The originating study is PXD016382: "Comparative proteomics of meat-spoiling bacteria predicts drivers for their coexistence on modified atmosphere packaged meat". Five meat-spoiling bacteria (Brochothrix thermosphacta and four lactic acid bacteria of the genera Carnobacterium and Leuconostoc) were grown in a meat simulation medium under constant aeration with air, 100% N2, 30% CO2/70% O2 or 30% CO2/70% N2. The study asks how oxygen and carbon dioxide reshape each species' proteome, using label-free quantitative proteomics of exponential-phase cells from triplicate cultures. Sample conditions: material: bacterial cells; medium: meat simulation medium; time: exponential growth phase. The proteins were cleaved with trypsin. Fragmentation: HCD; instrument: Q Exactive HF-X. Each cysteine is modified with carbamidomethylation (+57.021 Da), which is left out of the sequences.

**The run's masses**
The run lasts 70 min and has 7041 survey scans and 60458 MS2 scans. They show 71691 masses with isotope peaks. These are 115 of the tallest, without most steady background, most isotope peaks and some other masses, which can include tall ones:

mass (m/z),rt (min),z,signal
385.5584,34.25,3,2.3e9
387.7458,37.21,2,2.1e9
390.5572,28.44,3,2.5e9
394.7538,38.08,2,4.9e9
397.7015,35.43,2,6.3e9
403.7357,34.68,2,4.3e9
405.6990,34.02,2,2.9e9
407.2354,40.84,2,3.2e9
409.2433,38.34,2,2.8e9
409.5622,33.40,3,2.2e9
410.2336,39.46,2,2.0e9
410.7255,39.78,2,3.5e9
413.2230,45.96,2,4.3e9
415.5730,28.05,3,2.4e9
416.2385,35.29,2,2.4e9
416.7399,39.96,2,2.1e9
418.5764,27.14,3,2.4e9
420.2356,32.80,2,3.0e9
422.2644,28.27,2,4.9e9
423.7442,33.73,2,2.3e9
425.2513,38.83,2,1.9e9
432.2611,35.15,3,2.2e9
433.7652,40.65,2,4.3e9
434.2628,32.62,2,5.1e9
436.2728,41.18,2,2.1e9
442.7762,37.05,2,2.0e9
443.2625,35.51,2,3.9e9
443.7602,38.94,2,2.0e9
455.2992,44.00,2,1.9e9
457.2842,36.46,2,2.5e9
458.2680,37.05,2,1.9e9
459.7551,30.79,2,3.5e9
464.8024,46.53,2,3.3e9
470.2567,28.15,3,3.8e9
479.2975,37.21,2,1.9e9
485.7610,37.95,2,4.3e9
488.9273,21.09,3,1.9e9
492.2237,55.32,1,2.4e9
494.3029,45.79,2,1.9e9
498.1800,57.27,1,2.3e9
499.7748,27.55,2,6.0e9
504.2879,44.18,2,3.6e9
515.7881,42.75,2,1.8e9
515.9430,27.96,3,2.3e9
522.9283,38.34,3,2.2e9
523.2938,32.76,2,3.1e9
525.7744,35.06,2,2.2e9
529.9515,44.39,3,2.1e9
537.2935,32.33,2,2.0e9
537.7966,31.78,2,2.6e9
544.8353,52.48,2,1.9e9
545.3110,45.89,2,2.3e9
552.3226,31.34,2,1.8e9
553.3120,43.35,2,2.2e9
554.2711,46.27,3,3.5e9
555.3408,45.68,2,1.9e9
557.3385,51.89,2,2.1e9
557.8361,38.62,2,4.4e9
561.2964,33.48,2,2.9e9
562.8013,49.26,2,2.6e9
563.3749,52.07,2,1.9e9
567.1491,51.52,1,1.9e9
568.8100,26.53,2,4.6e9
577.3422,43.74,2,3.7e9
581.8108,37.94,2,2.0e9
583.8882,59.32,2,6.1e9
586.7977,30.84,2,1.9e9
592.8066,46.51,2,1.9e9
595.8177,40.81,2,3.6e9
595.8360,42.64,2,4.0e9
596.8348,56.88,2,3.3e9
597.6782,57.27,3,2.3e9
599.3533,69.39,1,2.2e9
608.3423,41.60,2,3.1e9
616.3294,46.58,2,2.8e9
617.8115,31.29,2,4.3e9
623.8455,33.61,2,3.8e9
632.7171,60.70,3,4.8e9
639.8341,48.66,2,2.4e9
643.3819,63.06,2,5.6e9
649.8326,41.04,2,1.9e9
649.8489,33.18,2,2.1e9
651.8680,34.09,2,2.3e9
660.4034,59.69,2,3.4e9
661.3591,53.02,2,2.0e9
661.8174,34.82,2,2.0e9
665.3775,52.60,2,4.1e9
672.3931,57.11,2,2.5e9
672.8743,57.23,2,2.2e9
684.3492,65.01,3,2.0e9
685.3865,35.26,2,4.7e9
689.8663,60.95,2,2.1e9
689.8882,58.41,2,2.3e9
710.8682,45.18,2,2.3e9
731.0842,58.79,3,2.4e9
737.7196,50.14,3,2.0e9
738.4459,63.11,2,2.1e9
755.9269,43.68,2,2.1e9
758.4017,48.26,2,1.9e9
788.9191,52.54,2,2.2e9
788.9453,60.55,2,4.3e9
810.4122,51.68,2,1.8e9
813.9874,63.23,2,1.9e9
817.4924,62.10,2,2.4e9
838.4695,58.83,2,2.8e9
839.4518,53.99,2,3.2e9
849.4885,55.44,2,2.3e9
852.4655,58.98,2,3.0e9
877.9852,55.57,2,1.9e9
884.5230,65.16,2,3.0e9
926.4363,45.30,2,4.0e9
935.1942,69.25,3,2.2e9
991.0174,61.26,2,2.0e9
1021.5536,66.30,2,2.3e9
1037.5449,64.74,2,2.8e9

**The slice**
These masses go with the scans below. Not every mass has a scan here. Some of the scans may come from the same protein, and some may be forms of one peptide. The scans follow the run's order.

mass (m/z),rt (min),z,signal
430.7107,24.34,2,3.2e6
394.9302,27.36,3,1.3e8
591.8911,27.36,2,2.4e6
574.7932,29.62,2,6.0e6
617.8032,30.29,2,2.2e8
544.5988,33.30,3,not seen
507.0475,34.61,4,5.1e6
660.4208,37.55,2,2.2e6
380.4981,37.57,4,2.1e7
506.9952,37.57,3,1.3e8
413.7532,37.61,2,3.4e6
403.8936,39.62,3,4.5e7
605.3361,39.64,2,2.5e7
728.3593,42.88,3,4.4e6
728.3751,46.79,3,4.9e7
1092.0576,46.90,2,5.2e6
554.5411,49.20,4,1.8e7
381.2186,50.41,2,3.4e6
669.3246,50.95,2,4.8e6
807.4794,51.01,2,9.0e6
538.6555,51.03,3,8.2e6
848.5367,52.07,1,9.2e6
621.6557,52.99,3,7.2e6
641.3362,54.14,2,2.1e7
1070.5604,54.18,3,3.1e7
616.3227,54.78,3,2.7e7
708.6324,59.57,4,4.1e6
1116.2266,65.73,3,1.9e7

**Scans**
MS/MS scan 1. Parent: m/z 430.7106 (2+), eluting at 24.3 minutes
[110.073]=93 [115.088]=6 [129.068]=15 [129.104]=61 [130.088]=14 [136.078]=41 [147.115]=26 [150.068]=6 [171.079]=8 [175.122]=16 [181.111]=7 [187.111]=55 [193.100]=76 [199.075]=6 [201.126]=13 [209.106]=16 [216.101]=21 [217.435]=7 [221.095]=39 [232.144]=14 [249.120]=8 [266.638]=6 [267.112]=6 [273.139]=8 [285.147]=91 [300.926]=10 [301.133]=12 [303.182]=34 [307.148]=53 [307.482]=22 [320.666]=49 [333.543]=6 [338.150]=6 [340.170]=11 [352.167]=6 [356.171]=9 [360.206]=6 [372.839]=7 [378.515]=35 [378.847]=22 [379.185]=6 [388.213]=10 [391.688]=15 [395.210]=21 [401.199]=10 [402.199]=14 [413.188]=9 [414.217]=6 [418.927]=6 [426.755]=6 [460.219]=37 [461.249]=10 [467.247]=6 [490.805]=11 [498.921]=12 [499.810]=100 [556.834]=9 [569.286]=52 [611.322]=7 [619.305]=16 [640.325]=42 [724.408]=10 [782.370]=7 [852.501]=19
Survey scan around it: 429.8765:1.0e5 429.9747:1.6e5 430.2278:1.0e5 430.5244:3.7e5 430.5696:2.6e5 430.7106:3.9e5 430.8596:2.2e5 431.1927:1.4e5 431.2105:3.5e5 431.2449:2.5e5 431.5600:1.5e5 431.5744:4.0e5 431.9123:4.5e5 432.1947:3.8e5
What each peak is: 175.12 = y(1)+ +R, 232.14 = y(2)+ +G, 303.18 = y(3)+ +A, 569.29 = y(5)+ +HE, 285.15 = y(5)++, 640.33 = y(6)+ +A, 320.67 = y(6)++, 402.20 = y(7)++ +Y, 221.10 = b(2)+ +GY, 414.22 = y(4)-H2O+, 193.10 = a(2)+, 129.07 = int AG, 181.11 = int AH-CO, 209.11 = int AH, 267.11 = int HE, 338.15 = int AHE, 110.07 = imm(H), 136.08 = imm(Y)
Best candidate: GYAHEAGR - 99%
Protein: GTPase Der (der, A0A1D2JX04)

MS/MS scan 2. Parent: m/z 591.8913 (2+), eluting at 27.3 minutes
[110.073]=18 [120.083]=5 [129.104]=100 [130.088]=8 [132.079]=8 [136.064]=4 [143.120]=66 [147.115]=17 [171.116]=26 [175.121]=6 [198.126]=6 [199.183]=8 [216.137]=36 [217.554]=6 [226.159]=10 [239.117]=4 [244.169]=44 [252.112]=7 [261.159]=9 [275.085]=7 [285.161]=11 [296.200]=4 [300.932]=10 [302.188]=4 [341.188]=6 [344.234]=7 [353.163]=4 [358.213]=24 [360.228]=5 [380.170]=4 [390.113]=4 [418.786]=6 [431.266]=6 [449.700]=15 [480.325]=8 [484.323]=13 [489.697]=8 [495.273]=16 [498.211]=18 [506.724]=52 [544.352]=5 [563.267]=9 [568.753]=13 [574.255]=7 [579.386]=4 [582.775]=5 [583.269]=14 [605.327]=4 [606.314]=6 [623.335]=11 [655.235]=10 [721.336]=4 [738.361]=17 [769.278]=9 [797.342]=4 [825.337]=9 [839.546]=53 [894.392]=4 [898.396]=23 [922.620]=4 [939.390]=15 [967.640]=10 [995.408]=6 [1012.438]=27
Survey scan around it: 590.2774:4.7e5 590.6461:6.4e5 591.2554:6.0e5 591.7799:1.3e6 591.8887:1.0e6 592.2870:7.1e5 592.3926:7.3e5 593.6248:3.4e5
What each peak is: 147.12 = y(1)+ +K, 261.16 = y(2)+ +N, 360.23 = y(3)+ +V, 431.27 = y(4)+ +A, 544.35 = y(5)+ +L, 839.55 = y(8)+ +PVV, 967.64 = y(9)+ +K, 484.32 = y(9)++, 216.14 = b(2)+ +SK, 344.23 = b(3)+ +K, 922.62 = b(9)+, 129.10 = y(1)-H2O+, 130.09 = y(1)-NH3+, 198.13 = b(2)-H2O+
Best candidate: SKKPVVLAVNK - 99%
Protein: GTPase Der (der, A0A1D2JX04)

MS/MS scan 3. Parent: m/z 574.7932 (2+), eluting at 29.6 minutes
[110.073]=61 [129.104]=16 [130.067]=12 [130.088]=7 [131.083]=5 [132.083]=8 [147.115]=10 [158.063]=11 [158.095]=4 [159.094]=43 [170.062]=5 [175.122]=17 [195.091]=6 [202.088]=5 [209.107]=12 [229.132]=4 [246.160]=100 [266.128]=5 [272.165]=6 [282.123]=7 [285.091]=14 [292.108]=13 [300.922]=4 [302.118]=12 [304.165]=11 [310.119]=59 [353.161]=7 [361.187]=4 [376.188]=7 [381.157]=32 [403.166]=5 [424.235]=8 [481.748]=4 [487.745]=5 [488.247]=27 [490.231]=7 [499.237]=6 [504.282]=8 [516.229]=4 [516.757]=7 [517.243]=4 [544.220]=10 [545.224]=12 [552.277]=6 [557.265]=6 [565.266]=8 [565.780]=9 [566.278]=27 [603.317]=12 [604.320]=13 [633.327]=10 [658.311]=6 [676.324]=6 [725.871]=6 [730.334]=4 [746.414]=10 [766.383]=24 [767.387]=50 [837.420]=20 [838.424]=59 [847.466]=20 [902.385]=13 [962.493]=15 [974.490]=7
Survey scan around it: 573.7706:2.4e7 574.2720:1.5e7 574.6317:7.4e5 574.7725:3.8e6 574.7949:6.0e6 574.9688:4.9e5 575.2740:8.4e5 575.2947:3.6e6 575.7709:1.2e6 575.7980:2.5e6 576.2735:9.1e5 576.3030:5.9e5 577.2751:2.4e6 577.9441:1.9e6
What each peak is: 147.12 = y(1)+ +K, 376.19 = y(3)+ +ND, 504.28 = y(4)+ +K, 633.33 = y(5)+ +E, 746.41 = y(6)+ +L, 847.47 = y(7)+ +T, 424.24 = y(7)++, 962.49 = y(8)+ +D, 481.75 = y(8)++, 302.12 = b(2)+ +WD, 403.17 = b(3)+ +T, 129.10 = y(1)-H2O+, 130.09 = y(1)-NH3+, 565.78 = precursor-H2O++, 566.28 = precursor-NH3++, 159.09 = imm(W)
Best candidate: WDTLEKNDK - 99%
Protein: GTPase Der (der, A0A1D2JX04)
Likely interfering peptide: DGHAYIEDAR/2 at m/z 573.77, with 175.12 = y(1)+, 246.16 = y(2)+, 310.12 = b(3)+, 361.19 = y(3)+, 381.16 = b(4)+, 490.23 = y(4)+, 544.22 = b(5)+, 603.32 = y(5)+, 766.38 = y(6)+, 837.42 = y(7)+

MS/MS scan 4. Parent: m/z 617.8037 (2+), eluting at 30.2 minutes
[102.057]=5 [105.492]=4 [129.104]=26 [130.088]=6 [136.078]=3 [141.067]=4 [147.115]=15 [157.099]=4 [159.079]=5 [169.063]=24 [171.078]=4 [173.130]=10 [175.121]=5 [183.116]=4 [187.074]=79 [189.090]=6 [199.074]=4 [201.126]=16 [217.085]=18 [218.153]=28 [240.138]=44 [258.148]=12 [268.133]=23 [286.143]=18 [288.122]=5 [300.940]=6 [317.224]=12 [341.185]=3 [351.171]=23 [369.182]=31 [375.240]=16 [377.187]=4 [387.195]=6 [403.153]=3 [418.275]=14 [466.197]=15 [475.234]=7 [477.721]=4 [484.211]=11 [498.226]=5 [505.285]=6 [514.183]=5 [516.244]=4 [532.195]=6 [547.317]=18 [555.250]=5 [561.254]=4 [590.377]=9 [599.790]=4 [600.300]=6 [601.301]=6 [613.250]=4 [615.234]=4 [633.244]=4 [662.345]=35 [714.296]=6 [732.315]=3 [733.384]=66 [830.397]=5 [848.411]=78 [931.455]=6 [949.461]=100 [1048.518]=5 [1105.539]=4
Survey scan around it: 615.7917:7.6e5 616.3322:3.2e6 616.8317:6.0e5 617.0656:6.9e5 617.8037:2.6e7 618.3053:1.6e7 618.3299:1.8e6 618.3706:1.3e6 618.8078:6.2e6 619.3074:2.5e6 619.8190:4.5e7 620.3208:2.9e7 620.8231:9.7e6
What each peak is: 147.12 = y(1)+ +K, 218.15 = y(2)+ +A, 317.22 = y(3)+ +V, 418.28 = y(4)+ +T, 547.32 = y(5)+ +E, 662.35 = y(6)+ +D, 733.38 = y(7)+ +A, 848.41 = y(8)+ +D, 949.46 = y(9)+ +T, 475.23 = y(9)++, 187.07 = b(2)+ +EG, 286.14 = b(3)+ +V, 387.20 = b(4)+ +T, 129.10 = y(1)-H2O+, 130.09 = y(1)-NH3+, 201.13 = y(2)-NH3+, 830.40 = y(8)-H2O+, 931.46 = y(9)-H2O+, 169.06 = b(2)-H2O+, 268.13 = b(3)-H2O+, 369.18 = b(4)-H2O+, 484.21 = b(5)-H2O+, 555.25 = b(6)-H2O+, 102.06 = a(1)+, 159.08 = a(2)+, 258.15 = a(3)+, 157.10 = int GV, 189.09 = int TD-CO, 199.07 = int TD-H2O, 217.09 = int TD, 288.12 = int TDA, 403.15 = int TDAD
Best candidate: EGVTDADETVAK - 99%
Protein: GTPase Der (der, A0A1D2JX04)

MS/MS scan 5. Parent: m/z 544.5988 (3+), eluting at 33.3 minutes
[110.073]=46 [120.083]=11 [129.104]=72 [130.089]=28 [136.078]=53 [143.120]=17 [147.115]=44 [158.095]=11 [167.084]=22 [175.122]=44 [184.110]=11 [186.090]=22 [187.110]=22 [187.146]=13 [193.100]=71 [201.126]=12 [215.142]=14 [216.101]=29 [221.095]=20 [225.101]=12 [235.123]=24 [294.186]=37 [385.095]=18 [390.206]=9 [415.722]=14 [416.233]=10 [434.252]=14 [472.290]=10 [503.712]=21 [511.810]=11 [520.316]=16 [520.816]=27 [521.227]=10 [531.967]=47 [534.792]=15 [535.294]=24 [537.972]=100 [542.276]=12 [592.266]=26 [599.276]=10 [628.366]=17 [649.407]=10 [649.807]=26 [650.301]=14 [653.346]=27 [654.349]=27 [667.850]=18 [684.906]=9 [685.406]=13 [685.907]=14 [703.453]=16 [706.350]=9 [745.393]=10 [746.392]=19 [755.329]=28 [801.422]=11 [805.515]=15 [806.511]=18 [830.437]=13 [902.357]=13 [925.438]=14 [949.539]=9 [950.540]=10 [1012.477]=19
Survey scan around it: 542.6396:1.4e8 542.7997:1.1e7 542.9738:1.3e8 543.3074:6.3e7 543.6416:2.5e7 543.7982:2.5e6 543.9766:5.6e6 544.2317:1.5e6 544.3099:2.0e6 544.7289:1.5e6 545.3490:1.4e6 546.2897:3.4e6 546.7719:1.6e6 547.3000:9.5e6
What each peak is: 147.12 = y(1)+ +K, 294.19 = y(2)+ +F, 925.44 = y(8)+, 1012.48 = y(9)+ +S, 599.28 = y(11)++ +NA, 649.81 = y(12)++ +T, 706.35 = y(13)++ +I, 221.10 = b(2)+ +GY, 129.10 = y(1)-H2O+, 130.09 = y(1)-NH3+, 193.10 = a(2)+, 216.10 = int ASG, 120.08 = imm(F), 136.08 = imm(Y)
Best candidate: GYITNASGSEDKDFK - 99%
Protein: Alpha-mannosidase (CNY62_00310, A0A1D2KUH3)

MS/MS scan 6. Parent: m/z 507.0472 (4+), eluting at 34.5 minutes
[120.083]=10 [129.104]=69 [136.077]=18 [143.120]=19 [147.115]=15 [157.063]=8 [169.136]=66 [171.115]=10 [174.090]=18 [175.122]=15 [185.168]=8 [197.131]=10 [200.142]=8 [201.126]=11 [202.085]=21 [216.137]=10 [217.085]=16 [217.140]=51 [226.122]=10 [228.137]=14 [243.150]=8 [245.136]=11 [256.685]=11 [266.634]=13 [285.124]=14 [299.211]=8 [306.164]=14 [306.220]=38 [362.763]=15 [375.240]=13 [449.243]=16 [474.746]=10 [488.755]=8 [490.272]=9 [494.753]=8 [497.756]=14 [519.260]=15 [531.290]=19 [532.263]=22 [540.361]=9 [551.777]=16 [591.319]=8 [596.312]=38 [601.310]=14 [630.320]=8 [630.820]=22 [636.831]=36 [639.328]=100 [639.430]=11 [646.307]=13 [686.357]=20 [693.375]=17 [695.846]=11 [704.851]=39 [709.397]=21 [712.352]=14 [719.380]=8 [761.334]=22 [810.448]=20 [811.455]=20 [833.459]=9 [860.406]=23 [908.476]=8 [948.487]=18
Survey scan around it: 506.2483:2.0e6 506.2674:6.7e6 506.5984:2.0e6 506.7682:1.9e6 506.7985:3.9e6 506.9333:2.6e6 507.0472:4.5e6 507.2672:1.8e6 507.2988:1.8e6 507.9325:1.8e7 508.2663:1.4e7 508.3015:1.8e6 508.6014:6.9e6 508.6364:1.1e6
What each peak is: 175.12 = y(1)+ +R, 306.16 = y(2)+ +M, 532.26 = y(4)+ +PE, 266.63 = y(4)++, 646.31 = y(5)+ +N, 761.33 = y(6)+ +D, 860.41 = y(7)+ +V, 494.75 = y(8)++ +K, 551.78 = y(9)++ +N, 601.31 = y(10)++ +V, 636.83 = y(11)++ +A, 693.38 = y(12)++ +L, 216.14 = b(2)+ +SK, 540.36 = b(5)+ +KPV, 639.43 = b(6)+ +V
Best candidate: SKKPVVLAVNKVDNPEMR selected as M+1 - 99%
Protein: GTPase Der (der, A0A1D2JX04)

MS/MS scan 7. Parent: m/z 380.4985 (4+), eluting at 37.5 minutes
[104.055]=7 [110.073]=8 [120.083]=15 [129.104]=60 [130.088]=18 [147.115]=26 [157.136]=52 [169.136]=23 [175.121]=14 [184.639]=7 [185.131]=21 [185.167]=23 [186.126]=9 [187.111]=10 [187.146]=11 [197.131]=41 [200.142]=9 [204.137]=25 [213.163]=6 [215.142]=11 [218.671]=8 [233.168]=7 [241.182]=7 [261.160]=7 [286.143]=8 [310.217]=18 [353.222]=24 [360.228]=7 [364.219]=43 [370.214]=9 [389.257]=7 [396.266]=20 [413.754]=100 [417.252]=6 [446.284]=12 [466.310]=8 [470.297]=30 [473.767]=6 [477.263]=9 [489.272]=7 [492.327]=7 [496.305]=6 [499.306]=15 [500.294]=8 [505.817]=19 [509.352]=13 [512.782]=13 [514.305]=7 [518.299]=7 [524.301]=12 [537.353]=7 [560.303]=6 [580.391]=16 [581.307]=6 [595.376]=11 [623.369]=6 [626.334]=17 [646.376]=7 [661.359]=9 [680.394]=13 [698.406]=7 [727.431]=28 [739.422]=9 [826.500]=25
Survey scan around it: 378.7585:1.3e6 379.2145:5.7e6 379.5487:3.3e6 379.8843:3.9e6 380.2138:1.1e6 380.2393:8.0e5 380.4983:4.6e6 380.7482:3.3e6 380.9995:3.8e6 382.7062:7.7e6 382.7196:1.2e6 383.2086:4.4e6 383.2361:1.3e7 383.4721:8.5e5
What each peak is: 147.12 = y(1)+ +K, 204.14 = y(2)+ +G, 417.25 = y(4)+ +NV, 514.31 = y(5)+ +P, 727.43 = y(7)+ +GR, 364.22 = y(7)++, 826.50 = y(8)+ +V, 413.75 = y(8)++, 470.30 = y(9)++ +I, 505.82 = y(10)++ +A, 200.14 = b(2)+ +AK, 396.27 = b(4)+ +PV, 509.35 = b(5)+ +I, 580.39 = b(6)+ +A, 129.10 = y(1)-H2O+, 130.09 = y(1)-NH3+, 186.13 = y(2)-H2O+, 187.11 = y(2)-NH3+, 492.33 = b(5)-NH3+, 310.22 = int PVI
Best candidate: AKPVIAIVGRPNVGK - 99%
Protein: GTPase Der (der, A0A1D2JX04)
Likely interfering peptide: IADVIHEVGGK/3 at m/z 379.89, with 185.13 = b(2)+, 261.16 = y(3)+, 360.23 = y(4)+, 489.27 = y(5)+, 626.33 = y(6)+, 739.42 = y(7)+

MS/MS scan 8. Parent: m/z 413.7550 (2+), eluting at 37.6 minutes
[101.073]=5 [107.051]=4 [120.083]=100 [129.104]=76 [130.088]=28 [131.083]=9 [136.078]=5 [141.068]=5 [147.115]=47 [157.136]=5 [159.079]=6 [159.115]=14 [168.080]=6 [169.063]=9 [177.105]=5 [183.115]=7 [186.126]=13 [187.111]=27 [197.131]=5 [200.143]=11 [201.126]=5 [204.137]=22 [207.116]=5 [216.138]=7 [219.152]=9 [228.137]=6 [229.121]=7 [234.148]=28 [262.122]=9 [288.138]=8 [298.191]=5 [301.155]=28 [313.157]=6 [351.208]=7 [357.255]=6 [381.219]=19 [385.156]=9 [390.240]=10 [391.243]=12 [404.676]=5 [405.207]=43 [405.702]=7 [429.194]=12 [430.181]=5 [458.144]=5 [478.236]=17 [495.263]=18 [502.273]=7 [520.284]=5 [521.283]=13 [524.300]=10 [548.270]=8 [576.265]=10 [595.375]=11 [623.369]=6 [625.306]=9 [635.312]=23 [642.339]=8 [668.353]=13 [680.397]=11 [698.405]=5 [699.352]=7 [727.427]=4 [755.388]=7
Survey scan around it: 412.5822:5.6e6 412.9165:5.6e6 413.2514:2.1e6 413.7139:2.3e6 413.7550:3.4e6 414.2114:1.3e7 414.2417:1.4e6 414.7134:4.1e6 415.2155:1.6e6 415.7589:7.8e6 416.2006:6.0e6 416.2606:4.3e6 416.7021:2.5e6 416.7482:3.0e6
Compared with scan 7, the neutral mass is about 692.47 Da lighter. Recurring here: scan 7's y(1)+, y(2)+ and y(7)+.
What each peak is: 147.12 = y(1)+ +K, 204.14 = y(2)+ +G, 727.43 = y(7)+, 524.30 = b(5)+, 623.37 = b(6)+ +V, 680.40 = b(7)+ +G, 130.09 = y(1)-NH3+, 186.13 = y(2)-H2O+, 187.11 = y(2)-NH3+, 129.10 = a(2)+, 595.38 = a(6)+
Best candidate: VGRPNVGK - 95%
Protein: GTPase Der (der, A0A1D2JX04)

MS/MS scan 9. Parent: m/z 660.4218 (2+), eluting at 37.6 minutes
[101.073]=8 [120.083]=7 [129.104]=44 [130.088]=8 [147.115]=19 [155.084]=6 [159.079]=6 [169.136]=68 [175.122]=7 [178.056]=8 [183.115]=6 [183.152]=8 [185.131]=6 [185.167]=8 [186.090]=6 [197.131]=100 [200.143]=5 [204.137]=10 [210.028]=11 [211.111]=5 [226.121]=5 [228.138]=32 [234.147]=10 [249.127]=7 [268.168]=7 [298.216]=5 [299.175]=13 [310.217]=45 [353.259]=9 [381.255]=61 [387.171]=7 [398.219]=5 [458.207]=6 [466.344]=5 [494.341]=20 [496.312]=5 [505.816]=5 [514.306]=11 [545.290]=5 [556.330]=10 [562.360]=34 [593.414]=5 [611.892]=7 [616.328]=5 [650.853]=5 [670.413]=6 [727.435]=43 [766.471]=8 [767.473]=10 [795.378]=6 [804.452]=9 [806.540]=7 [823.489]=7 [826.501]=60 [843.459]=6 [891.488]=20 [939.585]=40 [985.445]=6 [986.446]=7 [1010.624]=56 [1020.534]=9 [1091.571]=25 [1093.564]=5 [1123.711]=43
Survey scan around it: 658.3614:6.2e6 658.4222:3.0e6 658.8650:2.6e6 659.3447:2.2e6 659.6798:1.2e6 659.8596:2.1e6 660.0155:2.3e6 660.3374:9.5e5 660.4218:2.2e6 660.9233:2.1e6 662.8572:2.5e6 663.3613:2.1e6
Against scan 7, the neutral mass is about 199.14 Da lighter. The peaks in common include scan 7's y(1)+, y(2)+, y(5)+, y(7)+, y(8)+ and y(10)++. Moved by the same mass: that scan's b(4)+ to 197.13 (b(2)+ here), b(5)+ to 310.22 (b(3)+ here), b(6)+ to 381.26 (b(4)+ here).
What each peak is: 147.12 = y(1)+ +K, 204.14 = y(2)+ +G, 514.31 = y(5)+ +PNV, 670.41 = y(6)+ +R, 727.44 = y(7)+ +G, 826.50 = y(8)+ +V, 939.59 = y(9)+ +I, 1010.62 = y(10)+ +A, 505.82 = y(10)++, 1123.71 = y(11)+ +I, 562.36 = y(11)++, 611.89 = y(12)++ +V, 197.13 = b(2)+ +PV, 310.22 = b(3)+ +I, 381.26 = b(4)+ +A, 494.34 = b(5)+ +I, 593.41 = b(6)+ +V, 806.54 = b(8)+ +GR, 129.10 = y(1)-H2O+, 130.09 = y(1)-NH3+, 169.14 = a(2)+, 353.26 = a(4)+, 466.34 = a(5)+, 185.13 = int IA, 298.22 = int IAI
Best candidate: PVIAIVGRPNVGK - 99%
Protein: GTPase Der (der, A0A1D2JX04)

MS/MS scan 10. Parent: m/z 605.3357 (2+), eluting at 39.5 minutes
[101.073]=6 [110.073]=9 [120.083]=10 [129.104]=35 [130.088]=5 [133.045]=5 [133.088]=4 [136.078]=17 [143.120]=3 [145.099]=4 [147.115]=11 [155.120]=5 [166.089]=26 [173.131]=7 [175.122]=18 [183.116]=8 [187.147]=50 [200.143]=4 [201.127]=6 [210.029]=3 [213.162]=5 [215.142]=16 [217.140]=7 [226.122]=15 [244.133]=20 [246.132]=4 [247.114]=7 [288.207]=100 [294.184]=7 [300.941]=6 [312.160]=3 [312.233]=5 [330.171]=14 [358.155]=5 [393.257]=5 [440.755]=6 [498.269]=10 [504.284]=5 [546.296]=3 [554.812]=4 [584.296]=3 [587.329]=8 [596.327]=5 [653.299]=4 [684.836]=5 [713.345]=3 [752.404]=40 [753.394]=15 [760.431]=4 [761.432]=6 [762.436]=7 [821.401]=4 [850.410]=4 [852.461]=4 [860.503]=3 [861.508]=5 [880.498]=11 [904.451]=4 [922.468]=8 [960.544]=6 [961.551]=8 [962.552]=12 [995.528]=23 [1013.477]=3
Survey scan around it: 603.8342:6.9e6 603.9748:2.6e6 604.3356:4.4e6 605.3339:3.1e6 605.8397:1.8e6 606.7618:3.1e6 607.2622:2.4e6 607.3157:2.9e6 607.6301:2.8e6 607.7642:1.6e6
What each peak is: 175.12 = y(1)+ +R, 288.21 = y(2)+ +I, 504.28 = y(4)+ +TD, 752.40 = y(6)+ +FT, 880.50 = y(7)+ +K, 440.76 = y(7)++, 995.53 = y(8)+ +D, 498.27 = y(8)++, 554.81 = y(9)++ +L, 215.14 = b(2)+ +TL, 330.17 = b(3)+ +D, 922.47 = b(8)+, 546.30 = y(9)-NH3++, 312.16 = b(3)-H2O+, 587.33 = b(5)-H2O+, 904.45 = b(8)-H2O+, 187.15 = a(2)+, 596.33 = precursor-H2O++, 244.13 = int DK, 120.08 = imm(F)
Best candidate: TLDKFTTDIR - 99%
Protein: GTPase Der (der, A0A1D2JX04)

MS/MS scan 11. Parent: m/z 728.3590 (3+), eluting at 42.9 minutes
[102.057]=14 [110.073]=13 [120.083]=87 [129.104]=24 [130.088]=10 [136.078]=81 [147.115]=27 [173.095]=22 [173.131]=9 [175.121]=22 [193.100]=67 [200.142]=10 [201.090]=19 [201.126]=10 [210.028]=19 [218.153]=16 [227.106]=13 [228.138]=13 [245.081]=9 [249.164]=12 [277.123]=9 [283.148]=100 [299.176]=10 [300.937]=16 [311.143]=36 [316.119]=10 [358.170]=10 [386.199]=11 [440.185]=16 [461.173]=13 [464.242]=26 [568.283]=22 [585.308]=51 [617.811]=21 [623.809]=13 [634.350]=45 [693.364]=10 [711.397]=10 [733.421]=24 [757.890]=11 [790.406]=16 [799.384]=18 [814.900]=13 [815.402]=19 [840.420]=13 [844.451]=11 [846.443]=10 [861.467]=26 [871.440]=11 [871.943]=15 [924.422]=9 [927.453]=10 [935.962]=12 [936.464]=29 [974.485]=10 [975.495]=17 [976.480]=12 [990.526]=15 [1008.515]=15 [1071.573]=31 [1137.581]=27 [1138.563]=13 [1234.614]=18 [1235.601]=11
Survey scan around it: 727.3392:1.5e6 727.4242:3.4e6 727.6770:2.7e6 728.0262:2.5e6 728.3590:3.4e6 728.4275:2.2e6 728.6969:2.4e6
What each peak is: 147.12 = y(1)+ +K, 218.15 = y(2)+ +A, 1071.57 = y(9)+, 814.90 = y(14)++, 871.44 = y(15)++ +L, 935.96 = y(16)++ +E, 311.14 = b(2)+ +FY, 440.19 = b(3)+ +E, 129.10 = y(1)-H2O+, 130.09 = y(1)-NH3+, 200.14 = y(2)-H2O+, 201.13 = y(2)-NH3+, 927.45 = y(16)-NH3++, 283.15 = a(2)+, 316.12 = int DEA, 102.06 = imm(E), 110.07 = imm(H), 120.08 = imm(F), 136.08 = imm(Y), 815.40 = y(14)++ M+1, 871.94 = y(15)++ M+1, 936.46 = y(16)++ M+1
Best candidate: FYELDEANQPQHYNTLAK selected as M+2 - 90%
Protein: Alpha-mannosidase (CNY62_00310, A0A1D2KUH3)

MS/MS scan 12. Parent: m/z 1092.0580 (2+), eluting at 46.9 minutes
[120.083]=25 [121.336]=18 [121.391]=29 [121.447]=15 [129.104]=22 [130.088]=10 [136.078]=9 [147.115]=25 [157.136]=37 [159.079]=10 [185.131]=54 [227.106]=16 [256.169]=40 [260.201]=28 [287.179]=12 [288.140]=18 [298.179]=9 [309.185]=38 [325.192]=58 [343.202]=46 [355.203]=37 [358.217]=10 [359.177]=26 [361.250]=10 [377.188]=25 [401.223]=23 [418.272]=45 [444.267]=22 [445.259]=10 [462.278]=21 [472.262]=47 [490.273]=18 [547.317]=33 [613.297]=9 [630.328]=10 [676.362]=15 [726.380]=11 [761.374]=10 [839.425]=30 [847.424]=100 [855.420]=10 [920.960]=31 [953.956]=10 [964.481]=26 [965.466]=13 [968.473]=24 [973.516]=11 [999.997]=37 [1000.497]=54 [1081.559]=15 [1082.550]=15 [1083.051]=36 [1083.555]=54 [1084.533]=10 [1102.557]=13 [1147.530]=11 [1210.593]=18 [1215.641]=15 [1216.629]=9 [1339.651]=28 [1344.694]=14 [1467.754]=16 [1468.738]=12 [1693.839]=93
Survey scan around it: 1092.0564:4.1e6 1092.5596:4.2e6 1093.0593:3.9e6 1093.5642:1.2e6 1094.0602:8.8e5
What each peak is: 147.12 = y(1)+ +K, 260.20 = y(2)+ +I, 361.25 = y(3)+ +T, 418.27 = y(4)+ +G, 547.32 = y(5)+ +E, 676.36 = y(6)+ +E, 839.43 = y(7)+ +Y, 968.47 = y(8)+ +E, 1081.56 = y(9)+ +I, 1210.59 = y(10)+ +E, 1339.65 = y(11)+ +E, 1467.75 = y(12)+ +K, 1693.84 = y(14)+ +PE, 847.42 = y(14)++, 920.96 = y(15)++ +F, 964.48 = y(16)++ +S, 1000.00 = y(17)++ +A, 185.13 = b(2)+ +AI, 256.17 = b(3)+ +A, 343.20 = b(4)+ +S, 490.27 = b(5)+ +F, 973.52 = b(9)+, 1102.56 = b(10)+ +E, 1215.64 = b(11)+ +I, 1344.69 = b(12)+ +E, 129.10 = y(1)-H2O+, 130.09 = y(1)-NH3+, 325.19 = b(4)-H2O+, 472.26 = b(5)-H2O+, 953.96 = b(17)-NH3++, 157.14 = a(2)+, 462.28 = a(5)+, 1083.05 = precursor-H2O++, 1083.56 = precursor-NH3++, 159.08 = int AS, 227.11 = int PE, 355.20 = int PEK, 613.30 = int PEKEE, 726.38 = int PEKEEI, 120.08 = imm(F), 136.08 = imm(Y), 1000.50 = y(17)++ M+1
Best candidate: AIASFPEKEEIEYEEGTIK - 99%
Protein: GTPase Der (der, A0A1D2JX04)

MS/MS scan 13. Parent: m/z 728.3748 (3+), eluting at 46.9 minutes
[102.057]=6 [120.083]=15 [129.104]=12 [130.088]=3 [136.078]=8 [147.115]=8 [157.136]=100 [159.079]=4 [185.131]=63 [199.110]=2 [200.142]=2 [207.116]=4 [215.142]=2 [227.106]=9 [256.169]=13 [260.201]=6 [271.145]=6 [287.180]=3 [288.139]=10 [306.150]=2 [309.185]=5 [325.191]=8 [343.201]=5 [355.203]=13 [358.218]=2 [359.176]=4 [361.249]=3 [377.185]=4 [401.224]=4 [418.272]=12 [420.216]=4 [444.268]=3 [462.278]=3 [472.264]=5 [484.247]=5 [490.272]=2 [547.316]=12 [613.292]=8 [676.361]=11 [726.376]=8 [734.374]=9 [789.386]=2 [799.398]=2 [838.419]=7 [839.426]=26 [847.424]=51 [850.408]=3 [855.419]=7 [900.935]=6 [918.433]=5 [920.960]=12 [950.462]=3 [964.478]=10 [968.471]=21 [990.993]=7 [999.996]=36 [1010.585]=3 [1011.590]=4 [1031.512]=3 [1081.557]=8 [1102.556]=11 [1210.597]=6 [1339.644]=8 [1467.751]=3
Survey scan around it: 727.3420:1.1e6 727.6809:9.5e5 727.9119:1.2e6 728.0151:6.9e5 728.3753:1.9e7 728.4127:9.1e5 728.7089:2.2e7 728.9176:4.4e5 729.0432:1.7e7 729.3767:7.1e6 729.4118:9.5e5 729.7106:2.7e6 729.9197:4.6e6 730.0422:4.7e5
The same neutral mass as scan 12, in a different charge state and at about the same time. Shared peaks include that scan's y(9)+, y(10)+, y(11)+, y(12)+, y(14)++, y(15)++, y(16)++ and y(17)++.
What each peak is: 147.12 = y(1)+ +K, 260.20 = y(2)+ +I, 361.25 = y(3)+ +T, 418.27 = y(4)+ +G, 547.32 = y(5)+ +E, 676.36 = y(6)+ +E, 839.43 = y(7)+ +Y, 420.22 = y(7)++, 968.47 = y(8)+ +E, 1081.56 = y(9)+ +I, 1210.60 = y(10)+ +E, 1339.64 = y(11)+ +E, 1467.75 = y(12)+ +K, 734.37 = y(12)++, 847.42 = y(14)++ +PE, 920.96 = y(15)++ +F, 964.48 = y(16)++ +S, 1000.00 = y(17)++ +A, 185.13 = b(2)+ +AI, 256.17 = b(3)+ +A, 343.20 = b(4)+ +S, 490.27 = b(5)+ +F, 1102.56 = b(10)+, 129.10 = y(1)-H2O+, 130.09 = y(1)-NH3+, 950.46 = y(8)-H2O+, 838.42 = y(14)-H2O++, 990.99 = y(17)-H2O++, 325.19 = b(4)-H2O+, 472.26 = b(5)-H2O+, 157.14 = a(2)+, 462.28 = a(5)+, 159.08 = int AS, 199.11 = int PE-CO, 215.14 = int TI, 227.11 = int PE, 288.14 = int ASF-H2O, 306.15 = int ASF, 355.20 = int PEK, 484.25 = int PEKE, 613.29 = int PEKEE, 726.38 = int PEKEEI, 102.06 = imm(E), 120.08 = imm(F), 136.08 = imm(Y)
Best candidate: AIASFPEKEEIEYEEGTIK - 99%
Protein: GTPase Der (der, A0A1D2JX04)

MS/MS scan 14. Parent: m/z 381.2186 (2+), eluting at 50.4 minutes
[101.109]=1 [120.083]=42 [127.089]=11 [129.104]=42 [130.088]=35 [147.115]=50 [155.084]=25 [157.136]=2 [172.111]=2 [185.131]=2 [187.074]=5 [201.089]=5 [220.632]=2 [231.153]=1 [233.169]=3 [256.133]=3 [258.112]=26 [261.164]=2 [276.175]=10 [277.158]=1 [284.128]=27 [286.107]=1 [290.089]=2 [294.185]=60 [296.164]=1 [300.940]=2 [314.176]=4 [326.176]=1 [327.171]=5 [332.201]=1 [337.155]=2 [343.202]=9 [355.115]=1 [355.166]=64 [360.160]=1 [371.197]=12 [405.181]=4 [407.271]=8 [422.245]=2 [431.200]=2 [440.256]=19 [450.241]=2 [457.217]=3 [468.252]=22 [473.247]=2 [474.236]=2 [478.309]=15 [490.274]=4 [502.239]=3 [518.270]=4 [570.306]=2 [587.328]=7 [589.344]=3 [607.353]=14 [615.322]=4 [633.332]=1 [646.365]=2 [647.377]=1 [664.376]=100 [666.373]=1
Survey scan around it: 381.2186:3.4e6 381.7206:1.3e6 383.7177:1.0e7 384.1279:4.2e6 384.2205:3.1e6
What each peak is: 147.12 = y(1)+ +K, 201.09 = b(2)+ +EA, 258.11 = b(3)+ +G, 405.18 = b(4)+ +F, 518.27 = b(5)+ +L, 615.32 = b(6)+ +P, 129.10 = y(1)-H2O+, 130.09 = y(1)-NH3+, 490.27 = a(5)+, 587.33 = a(6)+, 101.11 = imm(K), 120.08 = imm(F)
Best candidate: EAGFLPK - 40%
Protein: Alpha-mannosidase (CNY62_00310, A0A1D2KUH3), if the peptide is right

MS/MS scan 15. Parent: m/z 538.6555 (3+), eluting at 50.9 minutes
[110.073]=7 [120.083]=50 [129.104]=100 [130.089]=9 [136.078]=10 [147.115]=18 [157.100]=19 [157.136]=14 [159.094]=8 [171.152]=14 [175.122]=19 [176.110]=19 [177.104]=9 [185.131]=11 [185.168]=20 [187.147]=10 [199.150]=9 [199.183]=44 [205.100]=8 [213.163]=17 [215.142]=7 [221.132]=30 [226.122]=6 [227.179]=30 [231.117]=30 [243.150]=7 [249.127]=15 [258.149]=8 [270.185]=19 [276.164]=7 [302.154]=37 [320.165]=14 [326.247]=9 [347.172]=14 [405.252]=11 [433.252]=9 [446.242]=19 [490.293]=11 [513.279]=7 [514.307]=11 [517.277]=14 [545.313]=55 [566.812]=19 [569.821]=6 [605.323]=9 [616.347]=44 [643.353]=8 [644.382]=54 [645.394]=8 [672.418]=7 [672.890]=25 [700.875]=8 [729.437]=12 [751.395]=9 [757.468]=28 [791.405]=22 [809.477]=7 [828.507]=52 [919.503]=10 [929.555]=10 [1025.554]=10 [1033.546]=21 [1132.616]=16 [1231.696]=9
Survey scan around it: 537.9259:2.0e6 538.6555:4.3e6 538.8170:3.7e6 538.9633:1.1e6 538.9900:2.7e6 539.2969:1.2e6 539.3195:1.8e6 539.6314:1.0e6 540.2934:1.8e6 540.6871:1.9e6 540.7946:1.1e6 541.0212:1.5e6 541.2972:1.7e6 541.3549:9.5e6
What each peak is: 147.12 = y(1)+ +K, 490.29 = y(4)+ +TLE, 605.32 = y(5)+ +D, 791.41 = y(6)+ +W, 919.50 = y(7)+ +K, 1033.55 = y(8)+ +N, 517.28 = y(8)++, 1132.62 = y(9)+ +V, 566.81 = y(9)++, 1231.70 = y(10)+ +V, 616.35 = y(10)++, 672.89 = y(11)++ +I, 729.44 = y(12)++ +I, 157.10 = b(2)+ +GV, 270.19 = b(3)+ +I, 130.09 = y(1)-NH3+, 258.15 = y(2)-H2O+, 129.10 = a(2)+, 326.25 = int VII, 159.09 = imm(W)
Best candidate: GVIIVVNKWDTLEK - 99%
Protein: GTPase Der (der, A0A1D2JX04)
Likely interfering peptide: FTALVVVGDR/2 at m/z 538.82, with 175.12 = y(1)+, 249.13 = b(2)+, 320.17 = b(3)+, 347.17 = y(3)+, 433.25 = b(4)+, 446.24 = y(4)+, 545.31 = y(5)+, 644.38 = y(6)+, 757.47 = y(7)+, 828.51 = y(8)+, 929.56 = y(9)+

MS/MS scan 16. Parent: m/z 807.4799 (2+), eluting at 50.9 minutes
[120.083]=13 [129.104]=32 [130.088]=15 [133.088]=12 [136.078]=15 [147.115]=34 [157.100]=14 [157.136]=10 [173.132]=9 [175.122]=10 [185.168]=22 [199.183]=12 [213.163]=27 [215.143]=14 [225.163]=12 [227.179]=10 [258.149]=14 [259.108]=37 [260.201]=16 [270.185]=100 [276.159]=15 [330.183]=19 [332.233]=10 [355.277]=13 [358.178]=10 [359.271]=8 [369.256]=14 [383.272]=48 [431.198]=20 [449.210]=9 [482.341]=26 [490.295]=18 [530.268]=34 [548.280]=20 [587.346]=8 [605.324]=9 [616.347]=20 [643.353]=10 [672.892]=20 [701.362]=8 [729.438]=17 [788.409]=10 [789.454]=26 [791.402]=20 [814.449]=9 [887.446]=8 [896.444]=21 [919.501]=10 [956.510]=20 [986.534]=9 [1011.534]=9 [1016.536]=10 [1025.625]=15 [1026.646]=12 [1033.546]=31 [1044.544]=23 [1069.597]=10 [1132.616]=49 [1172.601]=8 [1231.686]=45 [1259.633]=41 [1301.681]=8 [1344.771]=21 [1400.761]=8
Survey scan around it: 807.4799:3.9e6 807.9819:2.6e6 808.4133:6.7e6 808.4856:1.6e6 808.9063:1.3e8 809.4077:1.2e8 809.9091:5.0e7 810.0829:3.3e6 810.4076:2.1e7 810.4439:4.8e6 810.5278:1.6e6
The same neutral mass as scan 15, at another charge and at about the same time. The peaks in common include that scan's y(6)+, y(7)+, y(8)+, y(9)+, y(10)+, y(10)++, y(11)++ and y(12)++.
What each peak is: 147.12 = y(1)+ +K, 276.16 = y(2)+ +E, 490.30 = y(4)+ +TL, 605.32 = y(5)+ +D, 791.40 = y(6)+ +W, 919.50 = y(7)+ +K, 1033.55 = y(8)+ +N, 1132.62 = y(9)+ +V, 1231.69 = y(10)+ +V, 616.35 = y(10)++, 1344.77 = y(11)+ +I, 672.89 = y(11)++, 729.44 = y(12)++ +I, 157.10 = b(2)+ +GV, 270.19 = b(3)+ +I, 383.27 = b(4)+ +I, 482.34 = b(5)+ +V, 130.09 = y(1)-NH3+, 258.15 = y(2)-H2O+, 129.10 = a(2)+, 355.28 = a(4)+, 185.17 = int VI-CO, 199.18 = int II-CO, 213.16 = int VI, 215.14 = int TL, 227.18 = int II
Best candidate: GVIIVVNKWDTLEK - 99%
Protein: GTPase Der (der, A0A1D2JX04)

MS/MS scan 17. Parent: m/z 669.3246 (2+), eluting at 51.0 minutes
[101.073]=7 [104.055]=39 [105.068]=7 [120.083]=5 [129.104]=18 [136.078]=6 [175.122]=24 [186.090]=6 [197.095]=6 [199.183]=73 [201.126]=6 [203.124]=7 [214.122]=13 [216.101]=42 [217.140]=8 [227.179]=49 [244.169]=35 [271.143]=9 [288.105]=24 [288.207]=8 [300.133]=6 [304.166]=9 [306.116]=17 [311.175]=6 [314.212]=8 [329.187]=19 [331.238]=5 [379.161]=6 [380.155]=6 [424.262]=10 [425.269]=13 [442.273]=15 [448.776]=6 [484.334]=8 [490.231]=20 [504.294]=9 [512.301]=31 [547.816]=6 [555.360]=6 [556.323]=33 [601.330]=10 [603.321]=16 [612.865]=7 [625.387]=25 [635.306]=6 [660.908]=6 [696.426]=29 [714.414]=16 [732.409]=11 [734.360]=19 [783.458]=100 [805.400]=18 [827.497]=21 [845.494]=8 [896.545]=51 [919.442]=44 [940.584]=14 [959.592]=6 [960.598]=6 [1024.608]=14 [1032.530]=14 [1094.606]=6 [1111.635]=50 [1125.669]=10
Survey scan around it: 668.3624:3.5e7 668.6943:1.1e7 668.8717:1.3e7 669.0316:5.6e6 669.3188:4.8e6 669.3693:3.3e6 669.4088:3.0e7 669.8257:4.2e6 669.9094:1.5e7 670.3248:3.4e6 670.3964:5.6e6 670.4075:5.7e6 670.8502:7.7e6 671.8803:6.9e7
What each peak is: 175.12 = y(1)+ +R, 304.17 = y(2)+ +E, 490.23 = y(4)+ +GE, 603.32 = y(5)+ +L, 734.36 = y(6)+ +M, 805.40 = y(7)+ +A, 919.44 = y(8)+ +N, 1032.53 = y(9)+ +I, 306.12 = b(3)+ +SSM, 288.11 = b(3)-H2O+, 104.06 = imm(M)
Best candidate: SSMINAMLGEER - 99%
Protein: GTPase Der (der, A0A1D2JX04)
Likely interfering peptide: LLSQLSALSHIR/2 at m/z 669.41, with 227.18 = b(2)+, 288.21 = y(2)+, 314.21 = b(3)+, 425.27 = y(3)+, 442.27 = b(4)+, 512.30 = y(4)+, 555.36 = b(5)+, 625.39 = y(5)+, 696.43 = y(6)+, 783.46 = y(7)+, 896.55 = y(8)+, 1024.61 = y(9)+, 1111.64 = y(10)+

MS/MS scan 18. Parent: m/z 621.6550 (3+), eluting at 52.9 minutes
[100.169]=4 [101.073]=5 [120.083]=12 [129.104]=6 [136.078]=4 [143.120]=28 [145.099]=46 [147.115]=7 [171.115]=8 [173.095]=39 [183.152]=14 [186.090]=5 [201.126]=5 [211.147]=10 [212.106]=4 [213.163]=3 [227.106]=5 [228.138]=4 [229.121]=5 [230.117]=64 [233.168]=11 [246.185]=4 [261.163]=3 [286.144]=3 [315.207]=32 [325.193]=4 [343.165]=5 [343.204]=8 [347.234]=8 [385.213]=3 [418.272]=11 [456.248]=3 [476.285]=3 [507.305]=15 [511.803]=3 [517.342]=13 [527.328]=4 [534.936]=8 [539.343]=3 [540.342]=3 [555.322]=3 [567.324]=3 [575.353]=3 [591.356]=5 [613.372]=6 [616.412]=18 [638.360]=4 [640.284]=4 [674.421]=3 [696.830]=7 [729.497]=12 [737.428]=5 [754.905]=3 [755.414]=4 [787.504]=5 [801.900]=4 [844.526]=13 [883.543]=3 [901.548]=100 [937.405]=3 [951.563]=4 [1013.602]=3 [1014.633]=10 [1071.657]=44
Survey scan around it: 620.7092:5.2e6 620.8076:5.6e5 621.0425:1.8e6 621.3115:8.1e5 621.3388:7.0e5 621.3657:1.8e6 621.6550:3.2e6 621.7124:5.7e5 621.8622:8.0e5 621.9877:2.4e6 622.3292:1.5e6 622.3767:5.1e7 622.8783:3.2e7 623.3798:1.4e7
What each peak is: 937.41 = y(7)+, 640.28 = y(10)++ +NEV, 696.83 = y(11)++ +I, 801.90 = y(13)++ +PI, 534.94 = y(13)+++, 261.16 = b(2)+ +LF, 233.17 = a(2)+, 120.08 = imm(F), 136.08 = imm(Y)
Best candidate: LFPIINEVYNNHSM(+15.99)R - 90%
Protein: GTPase Der (der, A0A1D2JX04)
Likely interfering peptide: TAGIGDIVVATVK/2 at m/z 622.38, with 147.12 = y(1)+, 173.10 = b(2)+, 230.12 = b(3)+, 246.19 = y(2)+, 343.20 = b(4)+, 347.23 = y(3)+, 418.27 = y(4)+, 517.34 = y(5)+, 616.41 = y(6)+, 729.50 = y(7)+, 844.53 = y(8)+, 901.55 = y(9)+, 1014.63 = y(10)+, 1071.66 = y(11)+

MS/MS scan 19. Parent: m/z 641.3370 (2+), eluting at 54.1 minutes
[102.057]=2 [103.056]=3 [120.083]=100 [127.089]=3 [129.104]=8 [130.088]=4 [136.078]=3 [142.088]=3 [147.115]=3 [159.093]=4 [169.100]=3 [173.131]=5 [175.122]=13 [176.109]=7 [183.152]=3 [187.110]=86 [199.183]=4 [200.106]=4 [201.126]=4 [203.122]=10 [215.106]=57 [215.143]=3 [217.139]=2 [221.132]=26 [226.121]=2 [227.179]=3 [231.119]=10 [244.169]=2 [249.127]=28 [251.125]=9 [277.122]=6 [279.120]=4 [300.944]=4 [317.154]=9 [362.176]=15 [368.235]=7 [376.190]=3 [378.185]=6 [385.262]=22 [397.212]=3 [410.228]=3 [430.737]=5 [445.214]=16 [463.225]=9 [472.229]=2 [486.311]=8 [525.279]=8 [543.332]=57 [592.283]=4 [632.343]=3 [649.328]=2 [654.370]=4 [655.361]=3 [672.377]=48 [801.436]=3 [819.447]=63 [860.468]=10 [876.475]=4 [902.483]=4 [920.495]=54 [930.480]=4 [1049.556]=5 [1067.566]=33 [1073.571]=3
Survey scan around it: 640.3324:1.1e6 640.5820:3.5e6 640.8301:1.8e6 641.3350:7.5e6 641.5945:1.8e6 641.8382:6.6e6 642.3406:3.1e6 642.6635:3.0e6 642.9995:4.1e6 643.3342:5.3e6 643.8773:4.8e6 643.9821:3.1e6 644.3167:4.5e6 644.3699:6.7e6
What each peak is: 175.12 = y(1)+ +R, 385.26 = y(3)+ +PI, 486.31 = y(4)+ +T, 543.33 = y(5)+ +G, 672.38 = y(6)+ +E, 819.45 = y(7)+ +F, 410.23 = y(7)++, 920.50 = y(8)+ +T, 1067.57 = y(9)+ +F, 215.11 = b(2)+ +DV, 362.18 = b(3)+ +F, 463.23 = b(4)+ +T, 368.24 = y(3)-NH3+, 654.37 = y(6)-H2O+, 801.44 = y(7)-H2O+, 902.48 = y(8)-H2O+, 1049.56 = y(9)-H2O+, 525.28 = y(9)-H2O++, 445.21 = b(4)-H2O+, 592.28 = b(5)-H2O+, 187.11 = a(2)+, 221.13 = int FT-CO, 249.13 = int FT, 277.12 = int FE, 102.06 = imm(E), 120.08 = imm(F)
Best candidate: DVFTFEGTPIR - 99%
Protein: GTPase Der (der, A0A1D2JX04)

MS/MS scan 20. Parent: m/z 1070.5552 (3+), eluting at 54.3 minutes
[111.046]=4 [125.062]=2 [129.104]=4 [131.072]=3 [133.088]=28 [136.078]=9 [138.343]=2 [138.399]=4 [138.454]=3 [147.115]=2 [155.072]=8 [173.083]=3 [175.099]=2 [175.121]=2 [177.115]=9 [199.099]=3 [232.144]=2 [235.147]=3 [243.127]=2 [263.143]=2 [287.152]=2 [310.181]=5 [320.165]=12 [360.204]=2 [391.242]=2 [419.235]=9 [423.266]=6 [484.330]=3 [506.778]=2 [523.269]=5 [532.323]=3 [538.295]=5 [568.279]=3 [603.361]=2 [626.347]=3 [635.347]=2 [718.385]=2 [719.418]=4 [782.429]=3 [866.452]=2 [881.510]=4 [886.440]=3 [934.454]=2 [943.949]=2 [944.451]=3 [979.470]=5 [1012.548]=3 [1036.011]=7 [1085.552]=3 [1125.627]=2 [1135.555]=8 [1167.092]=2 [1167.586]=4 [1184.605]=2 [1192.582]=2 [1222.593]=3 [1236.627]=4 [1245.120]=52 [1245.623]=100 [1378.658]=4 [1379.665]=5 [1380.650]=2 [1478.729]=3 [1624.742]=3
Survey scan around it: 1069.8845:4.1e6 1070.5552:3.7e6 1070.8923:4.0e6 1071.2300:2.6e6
What each peak is: none
Best candidate: unknown

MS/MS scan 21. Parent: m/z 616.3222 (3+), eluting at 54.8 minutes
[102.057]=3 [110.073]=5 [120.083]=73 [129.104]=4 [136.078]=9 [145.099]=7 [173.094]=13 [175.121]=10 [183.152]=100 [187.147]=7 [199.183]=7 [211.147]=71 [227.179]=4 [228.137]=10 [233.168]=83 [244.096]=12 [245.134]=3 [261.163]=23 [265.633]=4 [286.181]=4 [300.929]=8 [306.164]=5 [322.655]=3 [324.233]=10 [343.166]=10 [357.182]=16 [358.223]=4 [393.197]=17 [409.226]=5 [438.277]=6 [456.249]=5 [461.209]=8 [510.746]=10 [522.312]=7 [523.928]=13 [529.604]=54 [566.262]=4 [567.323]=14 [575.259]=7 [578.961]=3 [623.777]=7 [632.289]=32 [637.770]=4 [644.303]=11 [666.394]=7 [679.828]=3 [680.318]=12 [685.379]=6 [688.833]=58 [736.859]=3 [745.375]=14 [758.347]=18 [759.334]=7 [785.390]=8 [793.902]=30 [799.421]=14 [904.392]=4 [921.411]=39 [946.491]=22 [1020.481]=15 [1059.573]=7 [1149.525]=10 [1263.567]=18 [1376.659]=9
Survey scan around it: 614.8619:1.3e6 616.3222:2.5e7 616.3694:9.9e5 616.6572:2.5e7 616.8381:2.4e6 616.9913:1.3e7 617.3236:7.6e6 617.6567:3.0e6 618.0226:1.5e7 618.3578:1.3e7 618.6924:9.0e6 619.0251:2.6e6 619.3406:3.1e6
Compared with scan 18, this peptide measures about 16.00 Da lighter. The peaks in common include scan 18's b(2)+. Moved by the same mass, divided by the ion's charge: that scan's y(7)+ to 921.41, y(10)++ to 632.29, y(11)++ to 688.83, y(13)++ to 793.90, y(13)+++ to 529.60.
What each peak is: 175.12 = y(1)+ +R, 306.16 = y(2)+ +M, 393.20 = y(3)+ +S, 265.63 = y(4)++ +H, 644.30 = y(5)+ +N, 322.66 = y(5)++, 758.35 = y(6)+ +N, 921.41 = y(7)+ +Y, 461.21 = y(7)++, 1020.48 = y(8)+ +V, 510.75 = y(8)++, 1149.53 = y(9)+ +E, 1263.57 = y(10)+ +N, 632.29 = y(10)++, 1376.66 = y(11)+ +I, 688.83 = y(11)++, 745.38 = y(12)++ +I, 793.90 = y(13)++ +P, 529.60 = y(13)+++, 261.16 = b(2)+ +LF, 904.39 = y(7)-NH3+, 566.26 = y(9)-H2O++, 623.78 = y(10)-NH3++, 679.83 = y(11)-H2O++, 680.32 = y(11)-NH3++, 736.86 = y(12)-NH3++, 785.39 = y(13)-NH3++, 233.17 = a(2)+, 183.15 = int PI-CO, 199.18 = int II-CO, 211.15 = int PI, 227.18 = int II, 228.14 = int IN, 244.10 = int NE, 245.13 = int FP, 324.23 = int PII, 343.17 = int NEV, 357.18 = int INE, 438.28 = int PIIN, 456.25 = int INEV, 567.32 = int PIINE, 666.39 = int PIINEV, 102.06 = imm(E), 110.07 = imm(H), 120.08 = imm(F), 136.08 = imm(Y)
Best candidate: LFPIINEVYNNHSMR - 99%
Protein: GTPase Der (der, A0A1D2JX04)
Likely interfering peptide: TAIFNYLYAR/2 at m/z 616.34, with 173.09 = b(2)+, 286.18 = b(3)+, 409.23 = y(3)+, 522.31 = y(4)+, 685.38 = y(5)+, 799.42 = y(6)+, 946.49 = y(7)+, 1059.57 = y(8)+

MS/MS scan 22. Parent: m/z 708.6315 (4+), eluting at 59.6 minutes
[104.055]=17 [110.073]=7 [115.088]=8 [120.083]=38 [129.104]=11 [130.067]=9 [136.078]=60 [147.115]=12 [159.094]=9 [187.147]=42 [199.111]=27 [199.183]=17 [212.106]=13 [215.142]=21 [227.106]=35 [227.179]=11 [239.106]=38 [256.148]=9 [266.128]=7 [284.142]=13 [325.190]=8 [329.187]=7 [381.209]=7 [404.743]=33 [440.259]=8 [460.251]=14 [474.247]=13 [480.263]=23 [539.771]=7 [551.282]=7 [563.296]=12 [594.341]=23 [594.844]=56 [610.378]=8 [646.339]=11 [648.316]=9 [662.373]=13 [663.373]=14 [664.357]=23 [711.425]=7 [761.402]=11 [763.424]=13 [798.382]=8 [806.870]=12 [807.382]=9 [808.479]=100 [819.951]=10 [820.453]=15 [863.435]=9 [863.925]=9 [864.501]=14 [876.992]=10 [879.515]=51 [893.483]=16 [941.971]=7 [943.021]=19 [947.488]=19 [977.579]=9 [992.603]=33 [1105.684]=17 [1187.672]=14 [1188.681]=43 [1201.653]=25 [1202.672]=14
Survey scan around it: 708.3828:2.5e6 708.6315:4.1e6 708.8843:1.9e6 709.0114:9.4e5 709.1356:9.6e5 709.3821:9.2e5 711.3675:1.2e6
What each peak is: 147.12 = y(1)+ +K, 610.38 = y(6)+, 711.43 = y(7)+ +T, 808.48 = y(8)+ +P, 404.74 = y(8)++, 879.52 = y(9)+ +A, 440.26 = y(9)++, 992.60 = y(10)+ +L, 1105.68 = y(11)+ +L, 876.99 = y(17)++, 215.14 = b(2)+ +LT, 480.26 = b(4)+ +HQ, 664.36 = b(6)+ +PS, 761.40 = b(7)+ +P, 381.21 = b(7)++, 947.49 = b(8)+ +W, 474.25 = b(8)++, 539.77 = b(9)++ +M, 806.87 = b(14)++, 129.10 = y(1)-H2O+, 646.34 = b(6)-H2O+, 187.15 = a(2)+, 199.11 = int PT, 199.18 = int LL-CO, 227.18 = int LL, 256.15 = int PW-CO, 266.13 = int HQ, 284.14 = int PW, 329.19 = int SQL, 104.06 = imm(M), 110.07 = imm(H), 120.08 = imm(F), 159.09 = imm(W)
Best candidate: LTHQPSPWMGDFSQLLLAPTAGHVVK selected as M+1 - 85%; LTHQPSPWMGDFSQ(+0.98)LLLAPTAGHVVK - 15%
A deamidated peptide is hard to tell from a heavier isotope of the unmodified one.
Protein: Alpha-mannosidase (CNY62_00310, A0A1D2KUH3)

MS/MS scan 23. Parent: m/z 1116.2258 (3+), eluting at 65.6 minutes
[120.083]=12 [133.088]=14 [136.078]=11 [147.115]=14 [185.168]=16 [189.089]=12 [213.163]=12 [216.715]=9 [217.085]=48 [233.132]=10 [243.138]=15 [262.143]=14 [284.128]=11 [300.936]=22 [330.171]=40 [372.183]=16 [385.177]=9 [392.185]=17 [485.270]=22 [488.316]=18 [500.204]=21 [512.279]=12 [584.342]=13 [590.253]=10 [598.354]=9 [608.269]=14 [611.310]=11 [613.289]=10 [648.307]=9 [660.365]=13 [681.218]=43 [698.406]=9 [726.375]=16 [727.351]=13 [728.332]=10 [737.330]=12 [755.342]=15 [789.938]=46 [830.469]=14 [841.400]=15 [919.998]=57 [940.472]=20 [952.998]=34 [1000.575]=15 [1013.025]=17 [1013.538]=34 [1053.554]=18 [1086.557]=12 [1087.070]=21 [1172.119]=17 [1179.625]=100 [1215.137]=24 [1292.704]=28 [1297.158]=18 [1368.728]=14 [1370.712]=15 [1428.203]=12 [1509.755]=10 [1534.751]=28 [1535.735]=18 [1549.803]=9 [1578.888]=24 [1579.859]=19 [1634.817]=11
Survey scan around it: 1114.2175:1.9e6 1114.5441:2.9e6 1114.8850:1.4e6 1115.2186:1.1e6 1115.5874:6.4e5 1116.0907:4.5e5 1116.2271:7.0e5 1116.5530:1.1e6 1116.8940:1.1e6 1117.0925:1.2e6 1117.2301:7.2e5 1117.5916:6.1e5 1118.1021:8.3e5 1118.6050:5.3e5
What each peak is: 147.12 = y(1)+ +K, 262.14 = y(2)+ +D, 488.32 = y(4)+ +LL, 660.37 = y(6)+ +GD, 830.47 = y(8)+ +GI, 1000.58 = y(10)+ +GL, 1368.73 = y(14)+, 789.94 = y(16)++ +PI, 920.00 = y(18)++ +PY, 1013.03 = y(20)++ +GE, 1086.56 = y(21)++ +F, 1215.14 = y(24)++ +SLG, 217.09 = b(2)+ +SE, 330.17 = b(3)+ +I, 608.27 = b(5)+ +YD, 755.34 = b(6)+ +F, 590.25 = b(5)-H2O+, 737.33 = b(6)-H2O+, 189.09 = a(2)+, 284.13 = int GEP, 392.19 = int IYD, 120.08 = imm(F), 136.08 = imm(Y)
Best candidate: SEIYDFYSLGFGEPYPISGSHGLGIGDLLDK - 90%
Protein: GTPase Der (der, A0A1D2JX04)

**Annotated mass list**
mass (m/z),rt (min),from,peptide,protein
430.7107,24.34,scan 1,GYAHEAGR,der
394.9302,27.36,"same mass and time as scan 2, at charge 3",SKKPVVLAVNK,der
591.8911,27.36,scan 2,SKKPVVLAVNK,der
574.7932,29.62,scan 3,WDTLEKNDK,der
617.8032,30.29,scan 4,EGVTDADETVAK,der
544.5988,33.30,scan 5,GYITNASGSEDKDFK,Alpha-mannosidase (A0A1D2KUH3)
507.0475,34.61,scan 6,SKKPVVLAVNKVDNPEMR selected as M+1,der
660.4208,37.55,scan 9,PVIAIVGRPNVGK,der
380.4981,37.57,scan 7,AKPVIAIVGRPNVGK,der
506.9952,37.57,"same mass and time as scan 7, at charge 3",AKPVIAIVGRPNVGK,der
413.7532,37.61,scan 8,VGRPNVGK,der
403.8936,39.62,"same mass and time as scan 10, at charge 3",TLDKFTTDIR,der
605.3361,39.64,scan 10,TLDKFTTDIR,der
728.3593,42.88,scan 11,FYELDEANQPQHYNTLAK selected as M+2,Alpha-mannosidase (A0A1D2KUH3)
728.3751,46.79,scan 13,AIASFPEKEEIEYEEGTIK,der
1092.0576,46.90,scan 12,AIASFPEKEEIEYEEGTIK,der
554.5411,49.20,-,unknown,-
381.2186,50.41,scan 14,EAGFLPK (only a guess),"Alpha-mannosidase (A0A1D2KUH3), if the peptide is right"
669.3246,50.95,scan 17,SSMINAMLGEER,der
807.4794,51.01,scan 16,GVIIVVNKWDTLEK,der
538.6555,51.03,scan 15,GVIIVVNKWDTLEK,der
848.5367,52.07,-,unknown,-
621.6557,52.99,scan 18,LFPIINEVYNNHSM(+15.99)R,der
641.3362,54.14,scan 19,DVFTFEGTPIR,der
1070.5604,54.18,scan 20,unknown,-
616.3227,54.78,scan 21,LFPIINEVYNNHSMR,der
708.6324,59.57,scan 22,LTHQPSPWMGDFSQLLLAPTAGHVVK selected as M+1,Alpha-mannosidase (A0A1D2KUH3)
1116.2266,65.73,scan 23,SEIYDFYSLGFGEPYPISGSHGLGIGDLLDK,der

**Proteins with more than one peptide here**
- Scans 1, 2, 3, 4, 6, 7, 8, 9, 10, 12, 13, 15, 16, 17, 18, 19, 21 and 23: 15 peptides of GTPase Der (der, A0A1D2JX04). These scans cover residues 2-16, 94-105, 110-177, 189-200, 280-314, 339-353 and 419-429 of its 436 residues.
- Scans 5, 11 and 22: 3 peptides of Alpha-mannosidase (CNY62_00310, A0A1D2KUH3). These scans cover residues 65-90, 167-181 and 299-316 of its 734 residues. Scan 14 may belong here too.